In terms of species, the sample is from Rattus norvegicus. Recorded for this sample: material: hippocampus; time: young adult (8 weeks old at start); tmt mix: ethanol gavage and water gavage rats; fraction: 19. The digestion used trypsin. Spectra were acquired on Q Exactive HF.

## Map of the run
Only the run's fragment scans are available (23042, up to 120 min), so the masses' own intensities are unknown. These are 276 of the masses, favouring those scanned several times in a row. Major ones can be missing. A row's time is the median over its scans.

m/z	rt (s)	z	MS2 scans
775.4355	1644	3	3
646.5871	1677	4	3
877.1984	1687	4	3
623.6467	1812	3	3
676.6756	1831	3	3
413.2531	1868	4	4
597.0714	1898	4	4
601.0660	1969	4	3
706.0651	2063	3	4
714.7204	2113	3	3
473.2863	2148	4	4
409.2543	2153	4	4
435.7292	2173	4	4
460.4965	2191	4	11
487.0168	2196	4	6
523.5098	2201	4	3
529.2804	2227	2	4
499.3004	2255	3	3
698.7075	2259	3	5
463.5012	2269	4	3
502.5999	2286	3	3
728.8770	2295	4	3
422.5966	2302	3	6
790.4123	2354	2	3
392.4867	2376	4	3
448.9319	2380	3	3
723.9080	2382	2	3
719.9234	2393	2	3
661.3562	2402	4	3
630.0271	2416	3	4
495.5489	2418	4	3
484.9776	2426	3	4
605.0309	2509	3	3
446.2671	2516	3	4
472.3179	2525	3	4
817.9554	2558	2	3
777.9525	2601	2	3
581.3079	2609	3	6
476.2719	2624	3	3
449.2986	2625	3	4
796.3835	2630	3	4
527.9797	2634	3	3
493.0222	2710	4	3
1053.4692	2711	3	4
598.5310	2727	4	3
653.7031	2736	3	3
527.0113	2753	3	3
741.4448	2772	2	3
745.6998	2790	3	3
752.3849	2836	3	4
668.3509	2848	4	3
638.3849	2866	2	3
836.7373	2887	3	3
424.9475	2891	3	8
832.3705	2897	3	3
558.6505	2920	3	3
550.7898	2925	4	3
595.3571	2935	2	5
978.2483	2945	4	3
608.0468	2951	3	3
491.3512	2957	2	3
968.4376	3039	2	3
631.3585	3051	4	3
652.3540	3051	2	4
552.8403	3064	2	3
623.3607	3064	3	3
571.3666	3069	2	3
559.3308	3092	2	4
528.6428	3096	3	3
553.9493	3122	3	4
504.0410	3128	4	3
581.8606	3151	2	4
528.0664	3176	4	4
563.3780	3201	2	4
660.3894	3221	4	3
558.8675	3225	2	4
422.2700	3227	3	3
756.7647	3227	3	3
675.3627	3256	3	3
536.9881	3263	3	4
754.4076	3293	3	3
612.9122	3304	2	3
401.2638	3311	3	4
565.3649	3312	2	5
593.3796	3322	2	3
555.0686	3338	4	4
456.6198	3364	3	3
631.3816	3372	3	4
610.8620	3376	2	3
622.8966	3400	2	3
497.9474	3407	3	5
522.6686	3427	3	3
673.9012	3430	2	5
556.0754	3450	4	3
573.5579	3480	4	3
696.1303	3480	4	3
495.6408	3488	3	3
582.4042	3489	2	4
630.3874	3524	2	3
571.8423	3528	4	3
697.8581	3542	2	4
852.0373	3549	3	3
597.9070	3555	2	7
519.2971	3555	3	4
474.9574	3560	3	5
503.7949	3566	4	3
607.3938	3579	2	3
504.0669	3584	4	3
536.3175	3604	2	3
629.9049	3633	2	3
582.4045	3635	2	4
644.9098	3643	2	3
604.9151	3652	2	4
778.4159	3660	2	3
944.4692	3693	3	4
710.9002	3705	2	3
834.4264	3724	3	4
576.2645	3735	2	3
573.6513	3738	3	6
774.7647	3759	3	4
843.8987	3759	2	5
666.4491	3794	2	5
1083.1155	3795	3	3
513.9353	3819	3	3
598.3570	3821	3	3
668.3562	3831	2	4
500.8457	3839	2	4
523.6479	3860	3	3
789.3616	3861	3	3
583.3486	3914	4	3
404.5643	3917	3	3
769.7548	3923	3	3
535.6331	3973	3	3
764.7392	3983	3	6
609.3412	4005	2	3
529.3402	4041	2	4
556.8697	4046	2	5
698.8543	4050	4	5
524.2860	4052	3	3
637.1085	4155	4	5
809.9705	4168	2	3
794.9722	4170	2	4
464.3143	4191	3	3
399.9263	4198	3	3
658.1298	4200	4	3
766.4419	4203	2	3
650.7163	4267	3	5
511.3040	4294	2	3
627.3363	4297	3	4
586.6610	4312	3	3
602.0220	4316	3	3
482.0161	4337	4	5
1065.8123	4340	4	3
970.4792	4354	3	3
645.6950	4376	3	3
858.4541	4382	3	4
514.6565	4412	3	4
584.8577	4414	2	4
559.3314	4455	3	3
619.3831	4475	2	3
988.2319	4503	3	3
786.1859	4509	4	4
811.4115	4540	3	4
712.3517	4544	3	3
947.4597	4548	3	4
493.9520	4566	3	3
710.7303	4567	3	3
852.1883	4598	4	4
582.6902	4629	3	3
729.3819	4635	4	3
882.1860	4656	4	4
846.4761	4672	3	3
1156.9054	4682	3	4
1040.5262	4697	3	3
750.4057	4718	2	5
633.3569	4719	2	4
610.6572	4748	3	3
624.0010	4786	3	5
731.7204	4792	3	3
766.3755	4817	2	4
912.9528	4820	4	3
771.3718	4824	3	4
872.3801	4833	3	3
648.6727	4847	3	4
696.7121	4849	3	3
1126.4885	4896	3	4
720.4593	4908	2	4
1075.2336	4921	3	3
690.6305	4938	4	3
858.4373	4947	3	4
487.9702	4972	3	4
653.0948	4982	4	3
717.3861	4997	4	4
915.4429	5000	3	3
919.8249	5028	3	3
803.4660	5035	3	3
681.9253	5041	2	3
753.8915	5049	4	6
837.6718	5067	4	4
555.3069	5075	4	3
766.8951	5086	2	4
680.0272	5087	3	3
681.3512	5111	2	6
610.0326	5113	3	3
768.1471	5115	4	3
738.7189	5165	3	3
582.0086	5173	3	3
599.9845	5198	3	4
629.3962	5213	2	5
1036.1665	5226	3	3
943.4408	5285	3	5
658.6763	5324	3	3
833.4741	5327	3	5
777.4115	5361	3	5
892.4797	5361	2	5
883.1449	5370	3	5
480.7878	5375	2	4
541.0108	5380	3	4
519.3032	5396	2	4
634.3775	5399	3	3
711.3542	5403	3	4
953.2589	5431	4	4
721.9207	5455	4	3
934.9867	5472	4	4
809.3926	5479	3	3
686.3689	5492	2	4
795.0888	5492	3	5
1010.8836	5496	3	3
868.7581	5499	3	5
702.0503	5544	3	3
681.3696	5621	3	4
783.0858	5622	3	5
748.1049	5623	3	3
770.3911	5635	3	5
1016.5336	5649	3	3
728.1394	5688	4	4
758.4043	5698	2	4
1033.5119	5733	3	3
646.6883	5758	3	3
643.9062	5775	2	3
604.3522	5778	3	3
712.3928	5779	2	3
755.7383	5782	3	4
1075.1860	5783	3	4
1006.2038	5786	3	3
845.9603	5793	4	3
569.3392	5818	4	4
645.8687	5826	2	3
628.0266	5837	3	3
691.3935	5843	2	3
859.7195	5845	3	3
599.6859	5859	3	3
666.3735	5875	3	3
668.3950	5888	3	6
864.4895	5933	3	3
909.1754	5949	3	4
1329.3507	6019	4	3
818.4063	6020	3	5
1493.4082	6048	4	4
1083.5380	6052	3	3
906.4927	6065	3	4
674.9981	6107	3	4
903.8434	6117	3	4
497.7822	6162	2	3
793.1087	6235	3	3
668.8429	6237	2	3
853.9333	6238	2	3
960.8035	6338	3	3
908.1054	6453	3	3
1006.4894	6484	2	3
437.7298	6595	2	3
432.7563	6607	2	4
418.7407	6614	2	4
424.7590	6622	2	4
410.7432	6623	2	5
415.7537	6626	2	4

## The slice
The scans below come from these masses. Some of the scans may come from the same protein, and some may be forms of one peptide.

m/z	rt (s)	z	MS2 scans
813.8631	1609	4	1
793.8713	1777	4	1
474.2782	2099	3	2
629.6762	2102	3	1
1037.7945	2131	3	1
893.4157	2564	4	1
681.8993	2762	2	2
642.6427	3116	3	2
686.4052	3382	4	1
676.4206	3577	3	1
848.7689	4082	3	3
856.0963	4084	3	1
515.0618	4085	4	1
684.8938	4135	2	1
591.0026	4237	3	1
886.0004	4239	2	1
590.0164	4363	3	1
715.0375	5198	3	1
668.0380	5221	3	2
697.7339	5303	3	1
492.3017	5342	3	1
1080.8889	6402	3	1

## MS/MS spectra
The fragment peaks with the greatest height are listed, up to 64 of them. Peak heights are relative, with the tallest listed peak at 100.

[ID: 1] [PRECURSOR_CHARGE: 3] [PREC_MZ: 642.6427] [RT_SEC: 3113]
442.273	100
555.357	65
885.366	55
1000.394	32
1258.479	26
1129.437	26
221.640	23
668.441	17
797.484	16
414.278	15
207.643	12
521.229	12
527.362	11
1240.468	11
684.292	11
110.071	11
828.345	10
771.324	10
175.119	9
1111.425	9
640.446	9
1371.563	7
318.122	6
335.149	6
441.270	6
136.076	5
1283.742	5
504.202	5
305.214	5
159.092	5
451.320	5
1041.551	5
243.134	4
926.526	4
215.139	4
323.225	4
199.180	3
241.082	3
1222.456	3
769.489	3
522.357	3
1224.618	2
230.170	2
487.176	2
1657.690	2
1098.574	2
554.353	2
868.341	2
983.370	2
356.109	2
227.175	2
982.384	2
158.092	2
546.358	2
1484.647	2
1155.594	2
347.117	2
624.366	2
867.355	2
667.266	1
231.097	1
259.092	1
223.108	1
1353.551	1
Sequences that fit:
#1 (tmtpro)-HLLEEDGGSYWC(cam)R [99%]
From: Embigin (Emb, O88775)
Identified fragments:
y1 175.119
y2 335.149
y3 521.229
y4 684.292
y5 771.324
y6 828.345
y7 885.366
y8 1000.394
y9 1129.437
y10 1258.479
y11 1371.563
y12 1484.647
b1 442.273
b1(2+) 221.640
b2 555.357
b3 668.441
b4 797.484
b5 926.526
b6 1041.551
b7 1098.574
b8 1155.594
y1-NH3 158.092
y2-NH3 318.122
y3-NH3 504.202
y4-NH3 667.266
y7-H2O 867.355
y7-NH3 868.341
y8-H2O 982.384
y8-NH3 983.370
y9-H2O 1111.425
y10-H2O 1240.468
y11-H2O 1353.551
b9-H2O 1224.618
a1 414.278
a2 527.362
a3 640.446
a4 769.489
int LL-CO 199.180
int LE-CO 215.139
int LL 227.175
int EE-CO 231.097
int EE-H2O 241.082
int LE 243.134
int EE 259.092
int WC(cam) 347.117
Imm-H 110.071
Imm-Y 136.076
Imm-W 159.092
whole tag 305.214

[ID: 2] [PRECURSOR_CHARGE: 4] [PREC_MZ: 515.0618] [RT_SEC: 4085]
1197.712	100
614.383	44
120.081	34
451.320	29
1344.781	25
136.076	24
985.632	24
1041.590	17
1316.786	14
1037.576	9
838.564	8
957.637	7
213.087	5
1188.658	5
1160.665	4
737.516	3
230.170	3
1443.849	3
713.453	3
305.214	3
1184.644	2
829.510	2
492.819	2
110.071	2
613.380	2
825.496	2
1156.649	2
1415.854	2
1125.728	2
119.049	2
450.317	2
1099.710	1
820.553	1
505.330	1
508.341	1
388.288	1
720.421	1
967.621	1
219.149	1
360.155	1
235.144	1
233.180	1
Sequences that fit:
#1 (tmtpro)-K(tmtpro)TFPDFVYK(tmtpro) [99%]
From: Dihydropyrimidinase-related protein 4 (Dpysl4, Q62951)
Identified fragments:
y1 451.320
y2 614.383
y3 713.453
b1 737.516
b2 838.564
b3 985.632
b5 1197.712
b6 1344.781
b7 1443.849
b2-H2O 820.553
b3-H2O 967.621
a3 957.637
a6 1316.786
a7 1415.854
int PD 213.087
int FPD 360.155
Imm-F 120.081
Imm-Y 136.076
whole tag 305.214

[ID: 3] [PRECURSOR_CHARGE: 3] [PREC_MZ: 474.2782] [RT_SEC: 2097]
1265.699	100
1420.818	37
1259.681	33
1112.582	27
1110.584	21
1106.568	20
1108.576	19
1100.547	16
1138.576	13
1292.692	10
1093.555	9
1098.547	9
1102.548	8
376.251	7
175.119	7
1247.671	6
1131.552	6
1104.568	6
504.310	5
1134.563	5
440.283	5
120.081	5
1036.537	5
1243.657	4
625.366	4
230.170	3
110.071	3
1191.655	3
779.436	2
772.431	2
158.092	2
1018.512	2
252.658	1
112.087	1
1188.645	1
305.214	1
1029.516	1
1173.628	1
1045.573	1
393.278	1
Sequences that fit:
#1 (tmtpro)-AQDLLRTGSR [50%]
From: Splicing factor, arginine/serine-rich 14 (Predicted) (Sugp2, A6KA71), if the peptide is right
Identified fragments:
y1 175.119
y9 1045.573
b1 376.251
b2 504.310
y1-NH3 158.092
precursor 1420.818
Imm-R-NH3 112.087
whole tag 305.214

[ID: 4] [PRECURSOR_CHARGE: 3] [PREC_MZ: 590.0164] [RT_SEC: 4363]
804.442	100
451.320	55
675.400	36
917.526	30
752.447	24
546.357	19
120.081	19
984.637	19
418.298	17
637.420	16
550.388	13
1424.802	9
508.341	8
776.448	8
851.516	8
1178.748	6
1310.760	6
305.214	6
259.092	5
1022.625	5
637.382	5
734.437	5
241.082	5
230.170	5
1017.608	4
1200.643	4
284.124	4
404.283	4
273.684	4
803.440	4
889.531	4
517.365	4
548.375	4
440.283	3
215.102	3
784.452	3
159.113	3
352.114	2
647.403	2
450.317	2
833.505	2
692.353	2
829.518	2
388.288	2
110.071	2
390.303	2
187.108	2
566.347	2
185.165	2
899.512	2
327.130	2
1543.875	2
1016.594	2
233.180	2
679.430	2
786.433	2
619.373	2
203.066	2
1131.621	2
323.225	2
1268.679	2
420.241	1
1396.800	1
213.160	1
Sequences that fit:
#1 (tmtpro)-LQEEIVN(deam)SVK(tmtpro) [99%]
From: Iron-sulfur clusters transporter ABCB7, mitochondrial (Abcb7, Q704E8)
Identified fragments:
y1 451.320
y2 550.388
y3 637.420
y4 752.447
y5 851.516
b1 418.298
b2 546.357
b3 675.400
b4 804.442
b5 917.526
b6 1016.594
b7 1131.621
y4-H2O 734.437
y5-H2O 833.505
b4-H2O 786.433
b5-H2O 899.512
b8-H2O 1200.643
a1 390.303
a3 647.403
a4 776.448
a5 889.531
int SV-CO 159.113
int IV-CO 185.165
int SV 187.108
int N(deam)S 203.066
int IV 213.160
int VN(deam) 215.102
int EE-H2O 241.082
int EE 259.092
whole tag 305.214

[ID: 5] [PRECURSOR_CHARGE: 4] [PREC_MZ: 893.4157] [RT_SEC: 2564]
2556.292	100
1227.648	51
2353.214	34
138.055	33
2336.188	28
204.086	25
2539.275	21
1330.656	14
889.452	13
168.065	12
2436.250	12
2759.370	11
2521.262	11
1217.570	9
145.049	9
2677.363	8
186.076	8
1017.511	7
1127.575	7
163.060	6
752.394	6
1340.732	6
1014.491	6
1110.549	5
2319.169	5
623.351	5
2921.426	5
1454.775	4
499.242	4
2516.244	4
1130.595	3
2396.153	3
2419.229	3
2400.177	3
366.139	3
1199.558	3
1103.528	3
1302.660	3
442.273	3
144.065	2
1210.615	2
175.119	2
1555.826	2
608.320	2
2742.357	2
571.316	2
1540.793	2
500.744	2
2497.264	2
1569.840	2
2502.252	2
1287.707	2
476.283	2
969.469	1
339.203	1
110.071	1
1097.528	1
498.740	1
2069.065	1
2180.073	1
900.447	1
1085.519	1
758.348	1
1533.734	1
Sequences that fit: unidentified

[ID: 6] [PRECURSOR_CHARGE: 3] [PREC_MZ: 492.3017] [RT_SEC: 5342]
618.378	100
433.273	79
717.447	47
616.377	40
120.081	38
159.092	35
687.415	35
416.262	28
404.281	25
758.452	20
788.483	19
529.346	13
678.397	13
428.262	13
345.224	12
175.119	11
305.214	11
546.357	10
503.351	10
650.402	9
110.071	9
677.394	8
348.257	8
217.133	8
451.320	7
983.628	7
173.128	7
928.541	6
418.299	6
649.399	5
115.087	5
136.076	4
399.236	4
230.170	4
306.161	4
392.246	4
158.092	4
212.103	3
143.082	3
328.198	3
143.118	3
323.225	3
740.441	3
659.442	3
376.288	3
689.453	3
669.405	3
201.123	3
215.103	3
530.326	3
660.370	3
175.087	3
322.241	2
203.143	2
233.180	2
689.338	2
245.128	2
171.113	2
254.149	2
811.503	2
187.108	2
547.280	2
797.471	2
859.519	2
Sequences that fit:
#1 (tmtpro)-VVDVAASLAGLR [99%]
From: AN1-type zinc finger protein 1 (Zfand1, A6IH39)
Identified fragments:
y1 175.119
y3 345.224
y4 416.262
y5 529.346
y6 616.377
y7 687.415
y8 758.452
b1 404.281
b2 503.351
b3 618.378
b4 717.447
b5 788.483
b6 859.519
y1-NH3 158.092
y3-NH3 328.198
y4-NH3 399.236
y7-H2O 669.405
y8-H2O 740.441
b7-H2O 928.541
a1 376.288
a4 689.453
int AA-CO 115.087
int AA 143.082
int VA-CO 143.118
int VA 171.113
int SL-CO 173.128
int VD-CO 187.108
int SL 201.123
int VD 215.103
whole tag 305.214

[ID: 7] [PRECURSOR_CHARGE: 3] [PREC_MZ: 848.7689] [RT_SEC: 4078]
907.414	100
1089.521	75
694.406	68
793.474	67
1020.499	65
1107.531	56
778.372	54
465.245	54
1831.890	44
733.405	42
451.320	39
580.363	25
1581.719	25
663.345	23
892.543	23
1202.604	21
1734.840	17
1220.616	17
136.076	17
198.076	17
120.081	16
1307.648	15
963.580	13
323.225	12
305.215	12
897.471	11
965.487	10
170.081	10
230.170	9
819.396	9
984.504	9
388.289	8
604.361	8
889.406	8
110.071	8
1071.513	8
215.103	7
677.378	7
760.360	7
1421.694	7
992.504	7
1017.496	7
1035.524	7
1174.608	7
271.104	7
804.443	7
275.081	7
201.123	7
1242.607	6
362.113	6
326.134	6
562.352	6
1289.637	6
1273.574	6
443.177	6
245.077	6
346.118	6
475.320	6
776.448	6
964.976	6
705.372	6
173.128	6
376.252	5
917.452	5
Sequences that fit:
#1 (tmtpro)-C(cam)PTDELSLSNC(cam)AVVNEK(tmtpro) [99%]
From: Vesicle-fusing ATPase (Nsf, Q9QUL6)
Identified fragments:
y1 451.320
y2 580.363
y3 694.406
y4 793.474
y5 892.543
y6 963.580
b1 465.245
b3 663.345
b4 778.372
b5 907.414
b6 1020.499
b7 1107.531
b8 1220.616
b9 1307.648
b10 1421.694
b11 1581.719
y2-H2O 562.352
y3-NH3 677.378
y4-NH3 776.448
b4-H2O 760.360
b5-H2O 889.406
b7-H2O 1089.521
b8-H2O 1202.604
b9-H2O 1289.637
a6 992.504
int LS-CO 173.128
int LS 201.123
int DE 245.077
int NC(cam) 275.081
int NC(cam)A 346.118
int SNC(cam) 362.113
int PTDE 443.177
whole tag 305.215

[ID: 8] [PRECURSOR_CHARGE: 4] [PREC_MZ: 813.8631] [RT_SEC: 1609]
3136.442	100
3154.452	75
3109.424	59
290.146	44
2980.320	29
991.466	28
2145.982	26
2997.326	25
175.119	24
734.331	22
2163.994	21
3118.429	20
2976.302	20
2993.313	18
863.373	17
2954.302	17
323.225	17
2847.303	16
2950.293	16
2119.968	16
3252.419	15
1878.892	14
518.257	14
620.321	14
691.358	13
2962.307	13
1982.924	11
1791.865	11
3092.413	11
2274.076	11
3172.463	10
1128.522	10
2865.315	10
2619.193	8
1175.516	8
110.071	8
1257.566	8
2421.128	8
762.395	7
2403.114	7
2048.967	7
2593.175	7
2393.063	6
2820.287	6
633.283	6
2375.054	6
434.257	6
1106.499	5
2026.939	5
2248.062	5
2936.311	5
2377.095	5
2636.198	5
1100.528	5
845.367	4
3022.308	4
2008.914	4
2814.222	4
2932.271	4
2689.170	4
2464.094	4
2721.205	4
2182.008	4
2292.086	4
Sequences that fit:
#1 (tmtpro)-EGEAAGGDHETESTS(ph)DK(tmtpro)ETDIDDR [40%]
#2 (tmtpro)-EGEAAGGDHETES(ph)TSDK(tmtpro)ETDIDDR [40%]
#3 (tmtpro)-EGEAAGGDHET(ph)ESTSDK(tmtpro)ETDIDDR [10%]
#4 (tmtpro)-EGEAAGGDHETEST(ph)SDK(tmtpro)ETDIDDR [10%]
The site of the modification is ambiguous.
From: Phosphatidate cytidylyltransferase 1 (Cds1, O35052)
Identified fragments (best match):
y1 175.119
y2 290.146
y4 518.257
y5 633.283
y6 734.331
y7 863.373
b1 434.257
b3 620.321
b4 691.358
b5 762.395
b8 991.466
b9 1128.522
b10 1257.566
y7-H2O 845.367
y15-H3PO4 2026.939
y16-H3PO4 2163.994
y19-H3PO4 2393.063
y20-H3PO4 2464.094
y23-H3PO4 2721.205
b17-H3PO4 2292.086
b18-H3PO4 2421.128
b22-H3PO4 2865.315
b23-H3PO4 2980.320
a9 1100.528
precursor 3252.419
Imm-H 110.071

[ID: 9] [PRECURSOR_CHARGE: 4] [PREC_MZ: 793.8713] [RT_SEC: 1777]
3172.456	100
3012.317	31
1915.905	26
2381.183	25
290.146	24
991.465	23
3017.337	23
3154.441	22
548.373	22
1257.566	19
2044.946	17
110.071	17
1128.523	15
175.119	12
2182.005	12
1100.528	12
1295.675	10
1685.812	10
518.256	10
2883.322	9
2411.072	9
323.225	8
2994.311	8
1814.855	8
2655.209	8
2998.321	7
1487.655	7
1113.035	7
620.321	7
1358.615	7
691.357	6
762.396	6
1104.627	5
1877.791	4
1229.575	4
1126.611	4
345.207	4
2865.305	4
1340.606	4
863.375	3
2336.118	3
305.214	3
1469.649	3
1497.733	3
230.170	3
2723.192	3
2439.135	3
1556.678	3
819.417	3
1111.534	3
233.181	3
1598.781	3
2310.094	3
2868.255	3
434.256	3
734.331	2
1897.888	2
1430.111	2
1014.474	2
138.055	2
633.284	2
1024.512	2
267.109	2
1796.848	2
Sequences that fit:
#1 (tmtpro)-EGEAAGGDHETESTSDK(tmtpro)ETDIDDR [99%]
From: Phosphatidate cytidylyltransferase 1 (Cds1, O35052)
Identified fragments:
y1 175.119
y2 290.146
y4 518.256
y5 633.284
y6 734.331
y7 863.375
y8 1295.675
y10 1497.733
y11 1598.781
y12 1685.812
y13 1814.855
y14 1915.905
y15 2044.946
y16 2182.005
y19 2411.072
b1 434.256
b3 620.321
b4 691.357
b5 762.396
b6 819.417
b8 991.465
b9 1128.523
b10 1257.566
b11 1358.615
b12 1487.655
b16 1877.791
b17 2310.094
b18 2439.135
b20 2655.209
b22 2883.322
y13-H2O 1796.848
y14-H2O 1897.888
b11-H2O 1340.606
b12-H2O 1469.649
b13-H2O 1556.678
b22-H2O 2865.305
a9 1100.528
a10 1229.575
precursor 3172.456
int HE 267.109
Imm-H 110.071
whole tag 305.214

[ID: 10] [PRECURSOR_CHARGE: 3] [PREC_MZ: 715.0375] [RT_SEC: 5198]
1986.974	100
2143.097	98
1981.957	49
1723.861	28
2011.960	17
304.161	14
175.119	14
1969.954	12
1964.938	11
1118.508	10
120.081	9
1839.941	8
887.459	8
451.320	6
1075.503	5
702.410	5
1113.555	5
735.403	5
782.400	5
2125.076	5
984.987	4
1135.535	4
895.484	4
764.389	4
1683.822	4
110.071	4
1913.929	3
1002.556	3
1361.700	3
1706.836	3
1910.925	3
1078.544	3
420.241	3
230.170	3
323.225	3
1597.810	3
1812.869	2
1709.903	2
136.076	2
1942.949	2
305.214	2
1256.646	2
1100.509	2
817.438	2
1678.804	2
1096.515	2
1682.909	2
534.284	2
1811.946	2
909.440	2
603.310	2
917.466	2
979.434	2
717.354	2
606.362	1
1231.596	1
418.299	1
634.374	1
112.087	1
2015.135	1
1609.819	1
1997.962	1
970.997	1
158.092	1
Sequences that fit:
#1 (tmtpro)-DNFTLIPEGINGIEER plus a sodium ion in place of a proton (+21.982 Da), site not determined [90%]
From: Dihydropyrimidinase-related protein 4 (Dpysl4, Q62951)
Identified fragments:
y1 175.119
y2 304.161
y5 603.310
y6 717.354
y8 887.459
y10 1135.535
y12 1361.700
y14 1609.819
y15 1723.861
b1 420.241
b2 534.284
b4 782.400
b5 895.484
b8 1256.646
b12 1597.810
b14 1839.941
y1-NH3 158.092
y10-NH3 1118.508
y11-NH3 1231.596
y15-NH3 1706.836
b4-H2O 764.389
a14 1811.946
precursor 2143.097
Imm-R-NH3 112.087
Imm-F 120.081
whole tag 305.214

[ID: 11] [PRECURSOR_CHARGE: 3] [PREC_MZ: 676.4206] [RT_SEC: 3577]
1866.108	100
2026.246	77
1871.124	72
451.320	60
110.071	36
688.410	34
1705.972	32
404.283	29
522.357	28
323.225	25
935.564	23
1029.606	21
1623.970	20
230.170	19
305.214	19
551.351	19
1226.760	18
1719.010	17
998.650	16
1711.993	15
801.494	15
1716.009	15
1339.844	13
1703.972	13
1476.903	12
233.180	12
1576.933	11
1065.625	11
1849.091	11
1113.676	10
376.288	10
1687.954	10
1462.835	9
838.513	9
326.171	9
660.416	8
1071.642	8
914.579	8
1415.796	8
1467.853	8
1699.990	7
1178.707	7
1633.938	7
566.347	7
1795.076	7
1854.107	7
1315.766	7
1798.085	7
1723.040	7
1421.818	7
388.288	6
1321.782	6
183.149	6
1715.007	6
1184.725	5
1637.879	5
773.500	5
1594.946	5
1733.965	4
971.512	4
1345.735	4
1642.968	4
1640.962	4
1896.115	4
Sequences that fit:
#1 (tmtpro)-VFHILDK(tmtpro)DK(tmtpro) [99%]
From: Parvalbumin alpha (Pvalb, P02625)
Identified fragments:
y1 451.320
y2 566.347
y3 998.650
y4 1113.676
y5 1226.760
y6 1339.844
y7 1476.903
y8 1623.970
b1 404.283
b2 551.351
b3 688.410
b4 801.494
b5 914.579
b6 1029.606
b8 1576.933
a1 376.288
a3 660.416
a4 773.500
Imm-H 110.071
whole tag 305.214

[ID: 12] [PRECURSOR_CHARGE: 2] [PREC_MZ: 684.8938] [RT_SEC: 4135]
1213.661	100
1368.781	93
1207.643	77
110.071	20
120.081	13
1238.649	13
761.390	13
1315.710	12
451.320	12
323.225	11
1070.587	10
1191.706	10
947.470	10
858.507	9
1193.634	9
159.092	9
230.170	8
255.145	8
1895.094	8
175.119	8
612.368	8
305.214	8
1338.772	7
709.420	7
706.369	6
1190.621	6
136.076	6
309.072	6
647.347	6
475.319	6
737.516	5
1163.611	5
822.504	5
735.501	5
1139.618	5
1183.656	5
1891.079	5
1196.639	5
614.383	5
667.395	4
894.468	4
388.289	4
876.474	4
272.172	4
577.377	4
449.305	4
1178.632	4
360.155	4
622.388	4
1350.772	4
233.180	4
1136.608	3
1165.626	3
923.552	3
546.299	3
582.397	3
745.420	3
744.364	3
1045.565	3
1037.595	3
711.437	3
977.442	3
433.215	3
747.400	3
Sequences that fit:
#1 (tmtpro)-GLFSLTSSPR [90%]
From: Cell adhesion molecule 1 (Cadm1, A0A8I6GLS0)
Identified fragments:
y1 175.119
y2 272.172
y7 747.400
y8 894.468
b2 475.319
b3 622.388
b4 709.420
b5 822.504
b6 923.552
y2-NH3 255.145
precursor 1368.781
Imm-F 120.081
whole tag 305.214
Probable co-eluting peptide: (tmtpro)-GSQELGMSNVQELSLR (3+, m/z 684.70): b4 706.369, y6 745.420, b6 876.474, y9 1045.565

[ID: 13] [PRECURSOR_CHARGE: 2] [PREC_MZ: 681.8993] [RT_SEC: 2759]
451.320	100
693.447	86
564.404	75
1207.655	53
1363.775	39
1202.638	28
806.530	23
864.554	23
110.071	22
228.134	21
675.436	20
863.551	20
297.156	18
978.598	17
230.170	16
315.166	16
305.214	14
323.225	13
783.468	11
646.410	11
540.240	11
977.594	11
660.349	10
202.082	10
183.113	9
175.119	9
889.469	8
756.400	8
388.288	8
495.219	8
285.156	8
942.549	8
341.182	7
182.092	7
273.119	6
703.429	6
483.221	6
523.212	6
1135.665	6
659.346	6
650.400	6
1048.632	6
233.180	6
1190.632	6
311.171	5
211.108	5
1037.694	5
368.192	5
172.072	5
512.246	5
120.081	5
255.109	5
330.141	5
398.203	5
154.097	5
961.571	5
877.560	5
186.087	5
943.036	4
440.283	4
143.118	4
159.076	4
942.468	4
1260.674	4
Sequences that fit:
#1 INSANGLEIK(tmtpro) [99%]
From: Limbic system-associated membrane protein (Lsamp, Q62813)
Identified fragments:
y1 451.320
y2 564.404
y3 693.447
y4 806.530
y5 863.551
y6 977.594
y7 1048.632
y8 1135.665
b2 228.134
b3 315.166
y3-H2O 675.436
b2-NH3 211.108
b3-H2O 297.156
b4-H2O 368.192
b5-NH3 483.221
b6-NH3 540.240
int SA 159.076
int NG 172.072
int AN 186.087
int NS 202.082
int NSA-H2O 255.109
int NSA 273.119
int NGL 285.156
int SANG 330.141
whole tag 305.214

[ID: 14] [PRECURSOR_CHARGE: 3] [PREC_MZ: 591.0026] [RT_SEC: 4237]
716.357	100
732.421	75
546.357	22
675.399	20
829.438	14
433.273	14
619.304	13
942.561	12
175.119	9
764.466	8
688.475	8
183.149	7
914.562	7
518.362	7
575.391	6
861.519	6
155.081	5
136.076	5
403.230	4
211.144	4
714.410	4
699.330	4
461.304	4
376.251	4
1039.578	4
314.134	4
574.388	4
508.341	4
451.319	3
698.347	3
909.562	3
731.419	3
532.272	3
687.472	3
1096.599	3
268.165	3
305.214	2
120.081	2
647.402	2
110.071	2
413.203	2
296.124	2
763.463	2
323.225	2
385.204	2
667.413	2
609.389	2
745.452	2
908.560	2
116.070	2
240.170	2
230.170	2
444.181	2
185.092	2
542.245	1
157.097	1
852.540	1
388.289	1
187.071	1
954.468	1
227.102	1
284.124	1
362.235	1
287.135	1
Sequences that fit:
#1 (tmtpro)-AGIEGPLLPSEVER [99%]
From: Protein SON (Son, F1MAQ7)
Identified fragments:
y1 175.119
y3 403.230
y4 532.272
y5 619.304
y6 716.357
y7 829.438
y9 1039.578
y10 1096.599
b1 376.251
b2 433.273
b3 546.357
b4 675.399
b5 732.421
b7 942.561
y2-NH3 287.135
y6-H2O 698.347
y6-NH3 699.330
b5-H2O 714.410
a3 518.362
a4 647.402
a7 914.562
int GP 155.081
int PS-CO 157.097
int PL-CO 183.149
int PS 185.092
int EG 187.071
int PL 211.144
int GPL 268.165
int EGP 284.124
int PSE-H2O 296.124
int PSE 314.134
int PSEV 413.203
int PSEVE 542.245
whole tag 305.214

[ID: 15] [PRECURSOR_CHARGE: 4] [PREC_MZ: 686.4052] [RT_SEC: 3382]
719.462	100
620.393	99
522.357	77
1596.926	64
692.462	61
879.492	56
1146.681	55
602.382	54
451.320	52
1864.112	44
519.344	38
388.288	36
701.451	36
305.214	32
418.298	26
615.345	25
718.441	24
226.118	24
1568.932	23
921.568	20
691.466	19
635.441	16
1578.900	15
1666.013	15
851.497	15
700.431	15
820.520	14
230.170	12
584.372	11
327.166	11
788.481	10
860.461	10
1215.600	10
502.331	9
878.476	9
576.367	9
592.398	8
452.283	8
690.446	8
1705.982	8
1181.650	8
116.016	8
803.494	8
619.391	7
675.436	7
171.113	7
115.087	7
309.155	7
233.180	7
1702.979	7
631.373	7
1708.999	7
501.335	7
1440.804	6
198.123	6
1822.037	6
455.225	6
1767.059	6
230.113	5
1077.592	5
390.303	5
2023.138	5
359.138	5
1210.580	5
Sequences that fit:
#1 (tmtpro)-LTTVC(cam)PTSK(tmtpro)PQTQGLAK(tmtpro) [99%]
From: Proto-oncogene tyrosine-protein kinase Src (Src, Q9WUD9)
Identified fragments:
y1 451.320
y2 522.357
y3 635.441
y4 692.462
y5 820.520
y6 921.568
y8 1146.681
y10 1666.013
y11 1767.059
y12 1864.112
b1 418.298
b2 519.344
b3 620.393
b4 719.462
b5 879.492
b7 1077.592
b9 1596.926
b11 1822.037
y4-NH3 675.436
y5-NH3 803.494
y6-H2O(2+) 452.283
b2-H2O 501.335
b3-H2O 602.382
b4-H2O 701.451
a1 390.303
a3 592.398
a4 691.466
a5 851.497
a9 1568.932
int GL 171.113
int PQ-CO 198.123
int PQ 226.118
int QT 230.113
int PQT-H2O 309.155
int PQT 327.166
int C(cam)PT 359.138
int PQTQ 455.225
int PTSK(tmtpro) 718.441
whole tag 305.214

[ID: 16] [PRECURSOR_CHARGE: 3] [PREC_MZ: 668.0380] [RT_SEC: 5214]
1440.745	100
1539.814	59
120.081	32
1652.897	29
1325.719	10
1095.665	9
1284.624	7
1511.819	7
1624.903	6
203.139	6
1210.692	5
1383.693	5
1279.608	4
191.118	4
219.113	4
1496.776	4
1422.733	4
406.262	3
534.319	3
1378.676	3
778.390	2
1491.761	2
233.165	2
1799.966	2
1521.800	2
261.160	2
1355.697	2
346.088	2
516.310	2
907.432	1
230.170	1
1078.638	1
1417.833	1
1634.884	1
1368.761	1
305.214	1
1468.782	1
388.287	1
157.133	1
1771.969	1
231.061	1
Sequences that fit:
#1 (tmtpro)-TQEK(tmtpro)DDDVLFAL [99%]
From: Target of myb1 homolog (Chicken) (Tom1, Q5XI21)
Identified fragments:
y2 203.139
y8 907.432
y10 1468.782
b1 406.262
b2 534.319
b4 1095.665
b5 1210.692
b6 1325.719
b7 1440.745
b8 1539.814
b9 1652.897
b10 1799.966
b2-H2O 516.310
b4-NH3 1078.638
b7-H2O 1422.733
b8-H2O 1521.800
b9-H2O 1634.884
a8 1511.819
a9 1624.903
a10 1771.969
int FA-CO 191.118
int FA 219.113
int DD 231.061
int LF-CO 233.165
int LF 261.160
int DDD 346.088
int K(tmtpro)DDD 778.390
Imm-F 120.081
whole tag 305.214

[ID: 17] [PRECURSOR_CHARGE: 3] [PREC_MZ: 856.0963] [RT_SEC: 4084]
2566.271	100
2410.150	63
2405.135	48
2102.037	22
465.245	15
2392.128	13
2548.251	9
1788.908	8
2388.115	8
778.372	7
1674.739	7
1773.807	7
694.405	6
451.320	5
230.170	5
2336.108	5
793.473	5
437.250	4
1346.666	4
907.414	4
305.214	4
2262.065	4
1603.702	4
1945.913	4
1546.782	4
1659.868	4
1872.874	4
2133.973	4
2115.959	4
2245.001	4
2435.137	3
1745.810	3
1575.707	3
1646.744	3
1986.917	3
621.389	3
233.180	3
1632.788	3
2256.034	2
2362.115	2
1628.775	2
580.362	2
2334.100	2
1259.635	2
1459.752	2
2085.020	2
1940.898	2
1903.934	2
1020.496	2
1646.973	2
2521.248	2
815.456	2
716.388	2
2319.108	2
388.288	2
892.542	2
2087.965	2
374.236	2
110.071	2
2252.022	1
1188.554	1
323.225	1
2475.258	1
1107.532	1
Sequences that fit: none found

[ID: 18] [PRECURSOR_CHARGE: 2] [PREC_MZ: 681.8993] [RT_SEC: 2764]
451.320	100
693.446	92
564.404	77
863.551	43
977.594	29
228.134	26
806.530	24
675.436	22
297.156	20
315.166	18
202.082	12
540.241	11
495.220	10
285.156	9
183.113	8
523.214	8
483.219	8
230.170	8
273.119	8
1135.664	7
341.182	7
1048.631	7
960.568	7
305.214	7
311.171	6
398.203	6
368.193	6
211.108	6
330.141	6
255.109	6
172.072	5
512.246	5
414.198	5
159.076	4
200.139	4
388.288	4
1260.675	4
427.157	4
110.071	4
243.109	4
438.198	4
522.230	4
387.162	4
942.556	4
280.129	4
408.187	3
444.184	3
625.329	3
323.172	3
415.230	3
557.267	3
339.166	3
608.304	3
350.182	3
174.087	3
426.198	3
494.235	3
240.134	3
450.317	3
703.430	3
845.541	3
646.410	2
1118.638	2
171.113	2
The same precursor as scan 13 and at about the same time. Recurring here: that scan's y1, y2, y3, y4, y5, y6, y7 and y8.
Sequences that fit:
#1 INSANGLEIK(tmtpro) [99%]
From: Limbic system-associated membrane protein (Lsamp, Q62813)
Identified fragments:
y1 451.320
y2 564.404
y3 693.446
y4 806.530
y5 863.551
y6 977.594
y7 1048.631
y8 1135.664
b2 228.134
b3 315.166
b6 557.267
y3-H2O 675.436
y5-H2O 845.541
y6-NH3 960.568
y8-NH3 1118.638
b2-NH3 211.108
b3-H2O 297.156
b4-H2O 368.193
b5-NH3 483.219
b6-NH3 540.241
a2 200.139
int SA 159.076
int GL 171.113
int NG 172.072
int NS-CO 174.087
int NS 202.082
int ANG 243.109
int NSA-H2O 255.109
int NSA 273.119
int NGL 285.156
int SANG 330.141
int NSAN 387.162
int NGLE 414.198
whole tag 305.214

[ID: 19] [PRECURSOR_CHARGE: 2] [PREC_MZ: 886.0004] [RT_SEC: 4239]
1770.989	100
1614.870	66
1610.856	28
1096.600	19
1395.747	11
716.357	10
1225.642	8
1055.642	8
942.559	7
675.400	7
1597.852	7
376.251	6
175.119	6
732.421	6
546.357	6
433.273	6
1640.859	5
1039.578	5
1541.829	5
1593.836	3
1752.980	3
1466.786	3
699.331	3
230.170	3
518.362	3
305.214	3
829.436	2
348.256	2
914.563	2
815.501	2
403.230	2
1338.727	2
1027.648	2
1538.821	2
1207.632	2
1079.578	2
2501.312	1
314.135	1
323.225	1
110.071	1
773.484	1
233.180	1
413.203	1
Same neutral mass as scan 14, at another charge and at about the same time. The peaks in common include scan 14's b5, b7, y1, y3, y6, y7, y9 and y10.
Sequences that fit:
#1 (tmtpro)-AGIEGPLLPSEVER [99%]
From: Protein SON (Son, F1MAQ7)
Identified fragments:
y1 175.119
y3 403.230
y6 716.357
y7 829.436
y9 1039.578
y10 1096.600
y11 1225.642
y12 1338.727
y13 1395.747
b1 376.251
b2 433.273
b3 546.357
b4 675.400
b5 732.421
b7 942.559
b8 1055.642
y6-NH3 699.331
y10-NH3 1079.578
y11-H2O 1207.632
a1 348.256
a3 518.362
a7 914.563
a8 1027.648
precursor 1770.989
int PSE 314.135
int PSEV 413.203
whole tag 305.214

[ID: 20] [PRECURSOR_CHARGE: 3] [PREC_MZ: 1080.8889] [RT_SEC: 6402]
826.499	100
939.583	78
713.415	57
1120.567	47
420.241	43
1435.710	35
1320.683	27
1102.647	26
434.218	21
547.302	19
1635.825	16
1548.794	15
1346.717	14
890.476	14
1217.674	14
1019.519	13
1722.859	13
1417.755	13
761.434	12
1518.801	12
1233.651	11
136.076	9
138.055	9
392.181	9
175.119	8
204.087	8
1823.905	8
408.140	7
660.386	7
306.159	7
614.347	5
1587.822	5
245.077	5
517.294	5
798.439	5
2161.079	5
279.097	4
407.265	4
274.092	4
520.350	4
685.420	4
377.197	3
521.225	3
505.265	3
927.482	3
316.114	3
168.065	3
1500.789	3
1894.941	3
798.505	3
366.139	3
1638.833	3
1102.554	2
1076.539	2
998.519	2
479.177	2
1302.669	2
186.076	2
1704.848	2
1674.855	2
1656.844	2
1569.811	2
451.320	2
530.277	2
Sequences that fit:
#1 (tmtpro)-DPPVILYDEATSSLDSITEETILGAMR [99%]
From: Iron-sulfur clusters transporter ABCB7, mitochondrial (Abcb7, Q704E8)
Identified fragments:
y1 175.119
y2 306.159
y3 377.197
y4 434.218
y5 547.302
y6 660.386
y7 761.434
y8 890.476
y9 1019.519
y10 1120.567
y11 1233.651
y12 1320.683
y13 1435.710
y14 1548.794
y15 1635.825
y16 1722.859
y17 1823.905
y18 1894.941
b1 420.241
b2 517.294
b3 614.347
b4 713.415
b5 826.499
b6 939.583
b7 1102.647
b8 1217.674
b9 1346.717
b10 1417.755
b11 1518.801
y5-NH3 530.277
y10-H2O 1102.554
y12-H2O 1302.669
y16-H2O 1704.848
b11-H2O 1500.789
b12-H2O 1587.822
b13-H2O 1674.855
a4 685.420
a5 798.505
int DE 245.077
int YD 279.097
int DEA 316.114
int LYD 392.181
int PPVI 407.265
int YDE 408.140
int YDEA 479.177
int ILYD 505.265
int PPVIL 520.350
int LYDE 521.225
Imm-Y 136.076

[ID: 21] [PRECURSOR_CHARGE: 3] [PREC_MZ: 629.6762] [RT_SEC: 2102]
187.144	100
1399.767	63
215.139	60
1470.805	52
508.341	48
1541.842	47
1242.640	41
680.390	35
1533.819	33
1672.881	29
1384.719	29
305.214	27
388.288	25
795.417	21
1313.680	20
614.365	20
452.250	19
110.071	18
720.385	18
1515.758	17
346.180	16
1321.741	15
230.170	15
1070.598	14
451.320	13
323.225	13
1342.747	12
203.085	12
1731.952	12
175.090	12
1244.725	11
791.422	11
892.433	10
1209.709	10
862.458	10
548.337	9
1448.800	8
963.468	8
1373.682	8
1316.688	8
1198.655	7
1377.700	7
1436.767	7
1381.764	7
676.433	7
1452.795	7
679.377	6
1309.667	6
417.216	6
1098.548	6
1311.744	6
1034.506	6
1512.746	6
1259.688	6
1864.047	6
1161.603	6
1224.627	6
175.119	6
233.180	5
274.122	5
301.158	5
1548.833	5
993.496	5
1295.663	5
Sequences that fit:
#1 TLMAAGDK(tmtpro)DGDGK(tmtpro) [99%]
From: Parvalbumin alpha (Pvalb, P02625)
Identified fragments:
y1 451.320
y2 508.341
y4 680.390
y5 795.417
y6(2+) 614.365
y7 1342.747
y8 1399.767
y9 1470.805
y10 1541.842
y11 1672.881
b2 215.139
b3 346.180
b4 417.216
y6-H2O 1209.709
y8-H2O 1381.764
y9-H2O 1452.795
a2 187.144
int MA-CO 175.090
int MA 203.085
int MAA 274.122
int DK(tmtpro) 548.337
int GDK(tmtpro)D 720.385
whole tag 305.214

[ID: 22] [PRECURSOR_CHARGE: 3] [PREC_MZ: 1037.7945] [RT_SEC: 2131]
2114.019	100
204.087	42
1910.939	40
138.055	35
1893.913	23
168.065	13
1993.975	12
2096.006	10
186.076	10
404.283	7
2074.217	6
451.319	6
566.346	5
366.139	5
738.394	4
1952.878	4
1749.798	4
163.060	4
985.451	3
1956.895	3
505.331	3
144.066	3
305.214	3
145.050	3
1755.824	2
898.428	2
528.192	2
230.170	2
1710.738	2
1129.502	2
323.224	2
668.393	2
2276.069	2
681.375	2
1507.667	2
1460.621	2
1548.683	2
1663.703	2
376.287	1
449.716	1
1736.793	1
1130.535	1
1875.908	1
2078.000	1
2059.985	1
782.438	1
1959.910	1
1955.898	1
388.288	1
Sequences that fit:
#1 (tmtpro)-VTYN(HexNAc2Hex4Fuc1)GSSC(cam)GDDK(tmtpro) [90%]
From: Lysosome-associated membrane glycoprotein 2 (Lamp2, P17046)
Identified fragments:
y1 451.319
y2 566.346
y3 681.375
y4 738.394
y5 898.428
y5(2+) 449.716
y6 985.451
y8 1129.502
y11 1507.667
b1 404.283
b2 505.331
b3 668.393
b4 782.438
b11 1460.621
a1 376.287
HexNAc fragment oxonium 138.055
HexNAc fragment oxonium 144.066
HexNAc-2H2O oxonium 168.065
HexNAc-H2O oxonium 186.076
HexNAc oxonium 204.087
HexHexNAc oxonium 366.139
Hex2HexNAc oxonium 528.192
Y1+Fuc(2+) 1130.535
Y0 1910.939
Y1 2114.019
whole tag 305.214

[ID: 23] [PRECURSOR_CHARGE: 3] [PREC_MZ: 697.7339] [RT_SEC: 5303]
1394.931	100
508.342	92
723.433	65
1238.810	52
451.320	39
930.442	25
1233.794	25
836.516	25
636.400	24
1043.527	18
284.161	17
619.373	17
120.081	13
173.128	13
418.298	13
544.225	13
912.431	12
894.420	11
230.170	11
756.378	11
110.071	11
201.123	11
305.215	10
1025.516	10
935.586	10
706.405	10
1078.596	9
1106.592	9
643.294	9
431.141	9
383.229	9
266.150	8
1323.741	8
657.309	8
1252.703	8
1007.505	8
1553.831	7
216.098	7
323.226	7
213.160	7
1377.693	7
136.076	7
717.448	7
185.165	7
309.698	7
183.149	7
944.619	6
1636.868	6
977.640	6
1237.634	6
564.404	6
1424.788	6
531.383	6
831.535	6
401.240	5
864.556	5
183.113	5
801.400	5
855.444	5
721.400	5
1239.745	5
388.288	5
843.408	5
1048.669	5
Sequences that fit:
#1 LSTVVDADEIIVLSQGK(tmtpro) [99%]
From: Iron-sulfur clusters transporter ABCB7, mitochondrial (Abcb7, Q704E8)
Identified fragments:
y1 451.320
y2 508.342
y3 636.400
y4 723.433
y5 836.516
y6 935.586
y7 1048.669
b2 201.123
b4 401.240
b8 801.400
b9 930.442
b10 1043.527
y3-NH3 619.373
y4-NH3 706.405
b2-H2O 183.113
b3-H2O 284.161
b4-H2O 383.229
b9-H2O 912.431
b10-H2O 1025.516
a2 173.128
int IV-CO 185.165
int IV 213.160
int SQ 216.098
int DADE 431.141
whole tag 305.215

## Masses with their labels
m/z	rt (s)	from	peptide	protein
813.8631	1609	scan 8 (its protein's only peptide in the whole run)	(tmtpro)-EGEAAGGDHETESTS(ph)DK(tmtpro)ETDIDDR (site uncertain)	Cds1 (rests on one peptide)
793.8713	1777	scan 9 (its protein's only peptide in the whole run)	(tmtpro)-EGEAAGGDHETESTSDK(tmtpro)ETDIDDR	Cds1 (rests on one peptide)
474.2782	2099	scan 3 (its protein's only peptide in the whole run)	(tmtpro)-AQDLLRTGSR (uncertain)	Sugp2, if the peptide is right (rests on one peptide)
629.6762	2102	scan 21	TLMAAGDK(tmtpro)DGDGK(tmtpro)	Pvalb
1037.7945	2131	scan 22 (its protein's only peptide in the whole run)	(tmtpro)-VTYN(HexNAc2Hex4Fuc1)GSSC(cam)GDDK(tmtpro)	Lamp2 (rests on one peptide)
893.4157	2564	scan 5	unassigned	-
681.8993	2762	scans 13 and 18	INSANGLEIK(tmtpro)	Lsamp
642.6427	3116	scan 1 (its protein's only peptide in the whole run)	(tmtpro)-HLLEEDGGSYWC(cam)R	Emb (rests on one peptide)
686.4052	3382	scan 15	(tmtpro)-LTTVC(cam)PTSK(tmtpro)PQTQGLAK(tmtpro)	Src
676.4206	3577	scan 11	(tmtpro)-VFHILDK(tmtpro)DK(tmtpro)	Pvalb
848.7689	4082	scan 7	(tmtpro)-C(cam)PTDELSLSNC(cam)AVVNEK(tmtpro)	Nsf
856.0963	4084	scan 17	unassigned	-
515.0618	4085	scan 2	(tmtpro)-K(tmtpro)TFPDFVYK(tmtpro)	Dpysl4
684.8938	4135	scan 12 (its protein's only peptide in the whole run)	(tmtpro)-GLFSLTSSPR	Cadm1 (rests on one peptide)
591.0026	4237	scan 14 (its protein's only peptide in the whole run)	(tmtpro)-AGIEGPLLPSEVER	Son (rests on one peptide)
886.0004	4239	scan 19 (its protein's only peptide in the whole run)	(tmtpro)-AGIEGPLLPSEVER	Son (rests on one peptide)
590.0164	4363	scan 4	(tmtpro)-LQEEIVN(deam)SVK(tmtpro)	Abcb7
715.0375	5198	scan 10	(tmtpro)-DNFTLIPEGINGIEER + a sodium ion in place of a proton (+21.982 Da) (site open)	Dpysl4
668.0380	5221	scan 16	(tmtpro)-TQEK(tmtpro)DDDVLFAL	Tom1
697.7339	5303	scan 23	LSTVVDADEIIVLSQGK(tmtpro)	Abcb7
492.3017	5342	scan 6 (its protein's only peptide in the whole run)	(tmtpro)-VVDVAASLAGLR	Zfand1 (rests on one peptide)
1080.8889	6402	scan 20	(tmtpro)-DPPVILYDEATSSLDSITEETILGAMR	Abcb7

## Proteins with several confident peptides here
- Scans 2 and 10: 2 peptides of Dihydropyrimidinase-related protein 4 (Dpysl4, Q62951). These scans cover residues 338-353 and 464-472 of its 564 residues.
- Scans 4, 20 and 23: 3 peptides of Iron-sulfur clusters transporter ABCB7, mitochondrial (Abcb7, Q704E8). These scans cover residues 626-652, 667-683 and 736-745 of its 752 residues.
- Scans 11 and 21: 2 peptides of Parvalbumin alpha (Pvalb, P02625). These scans cover residues 47-55 and 85-97 of its 110 residues.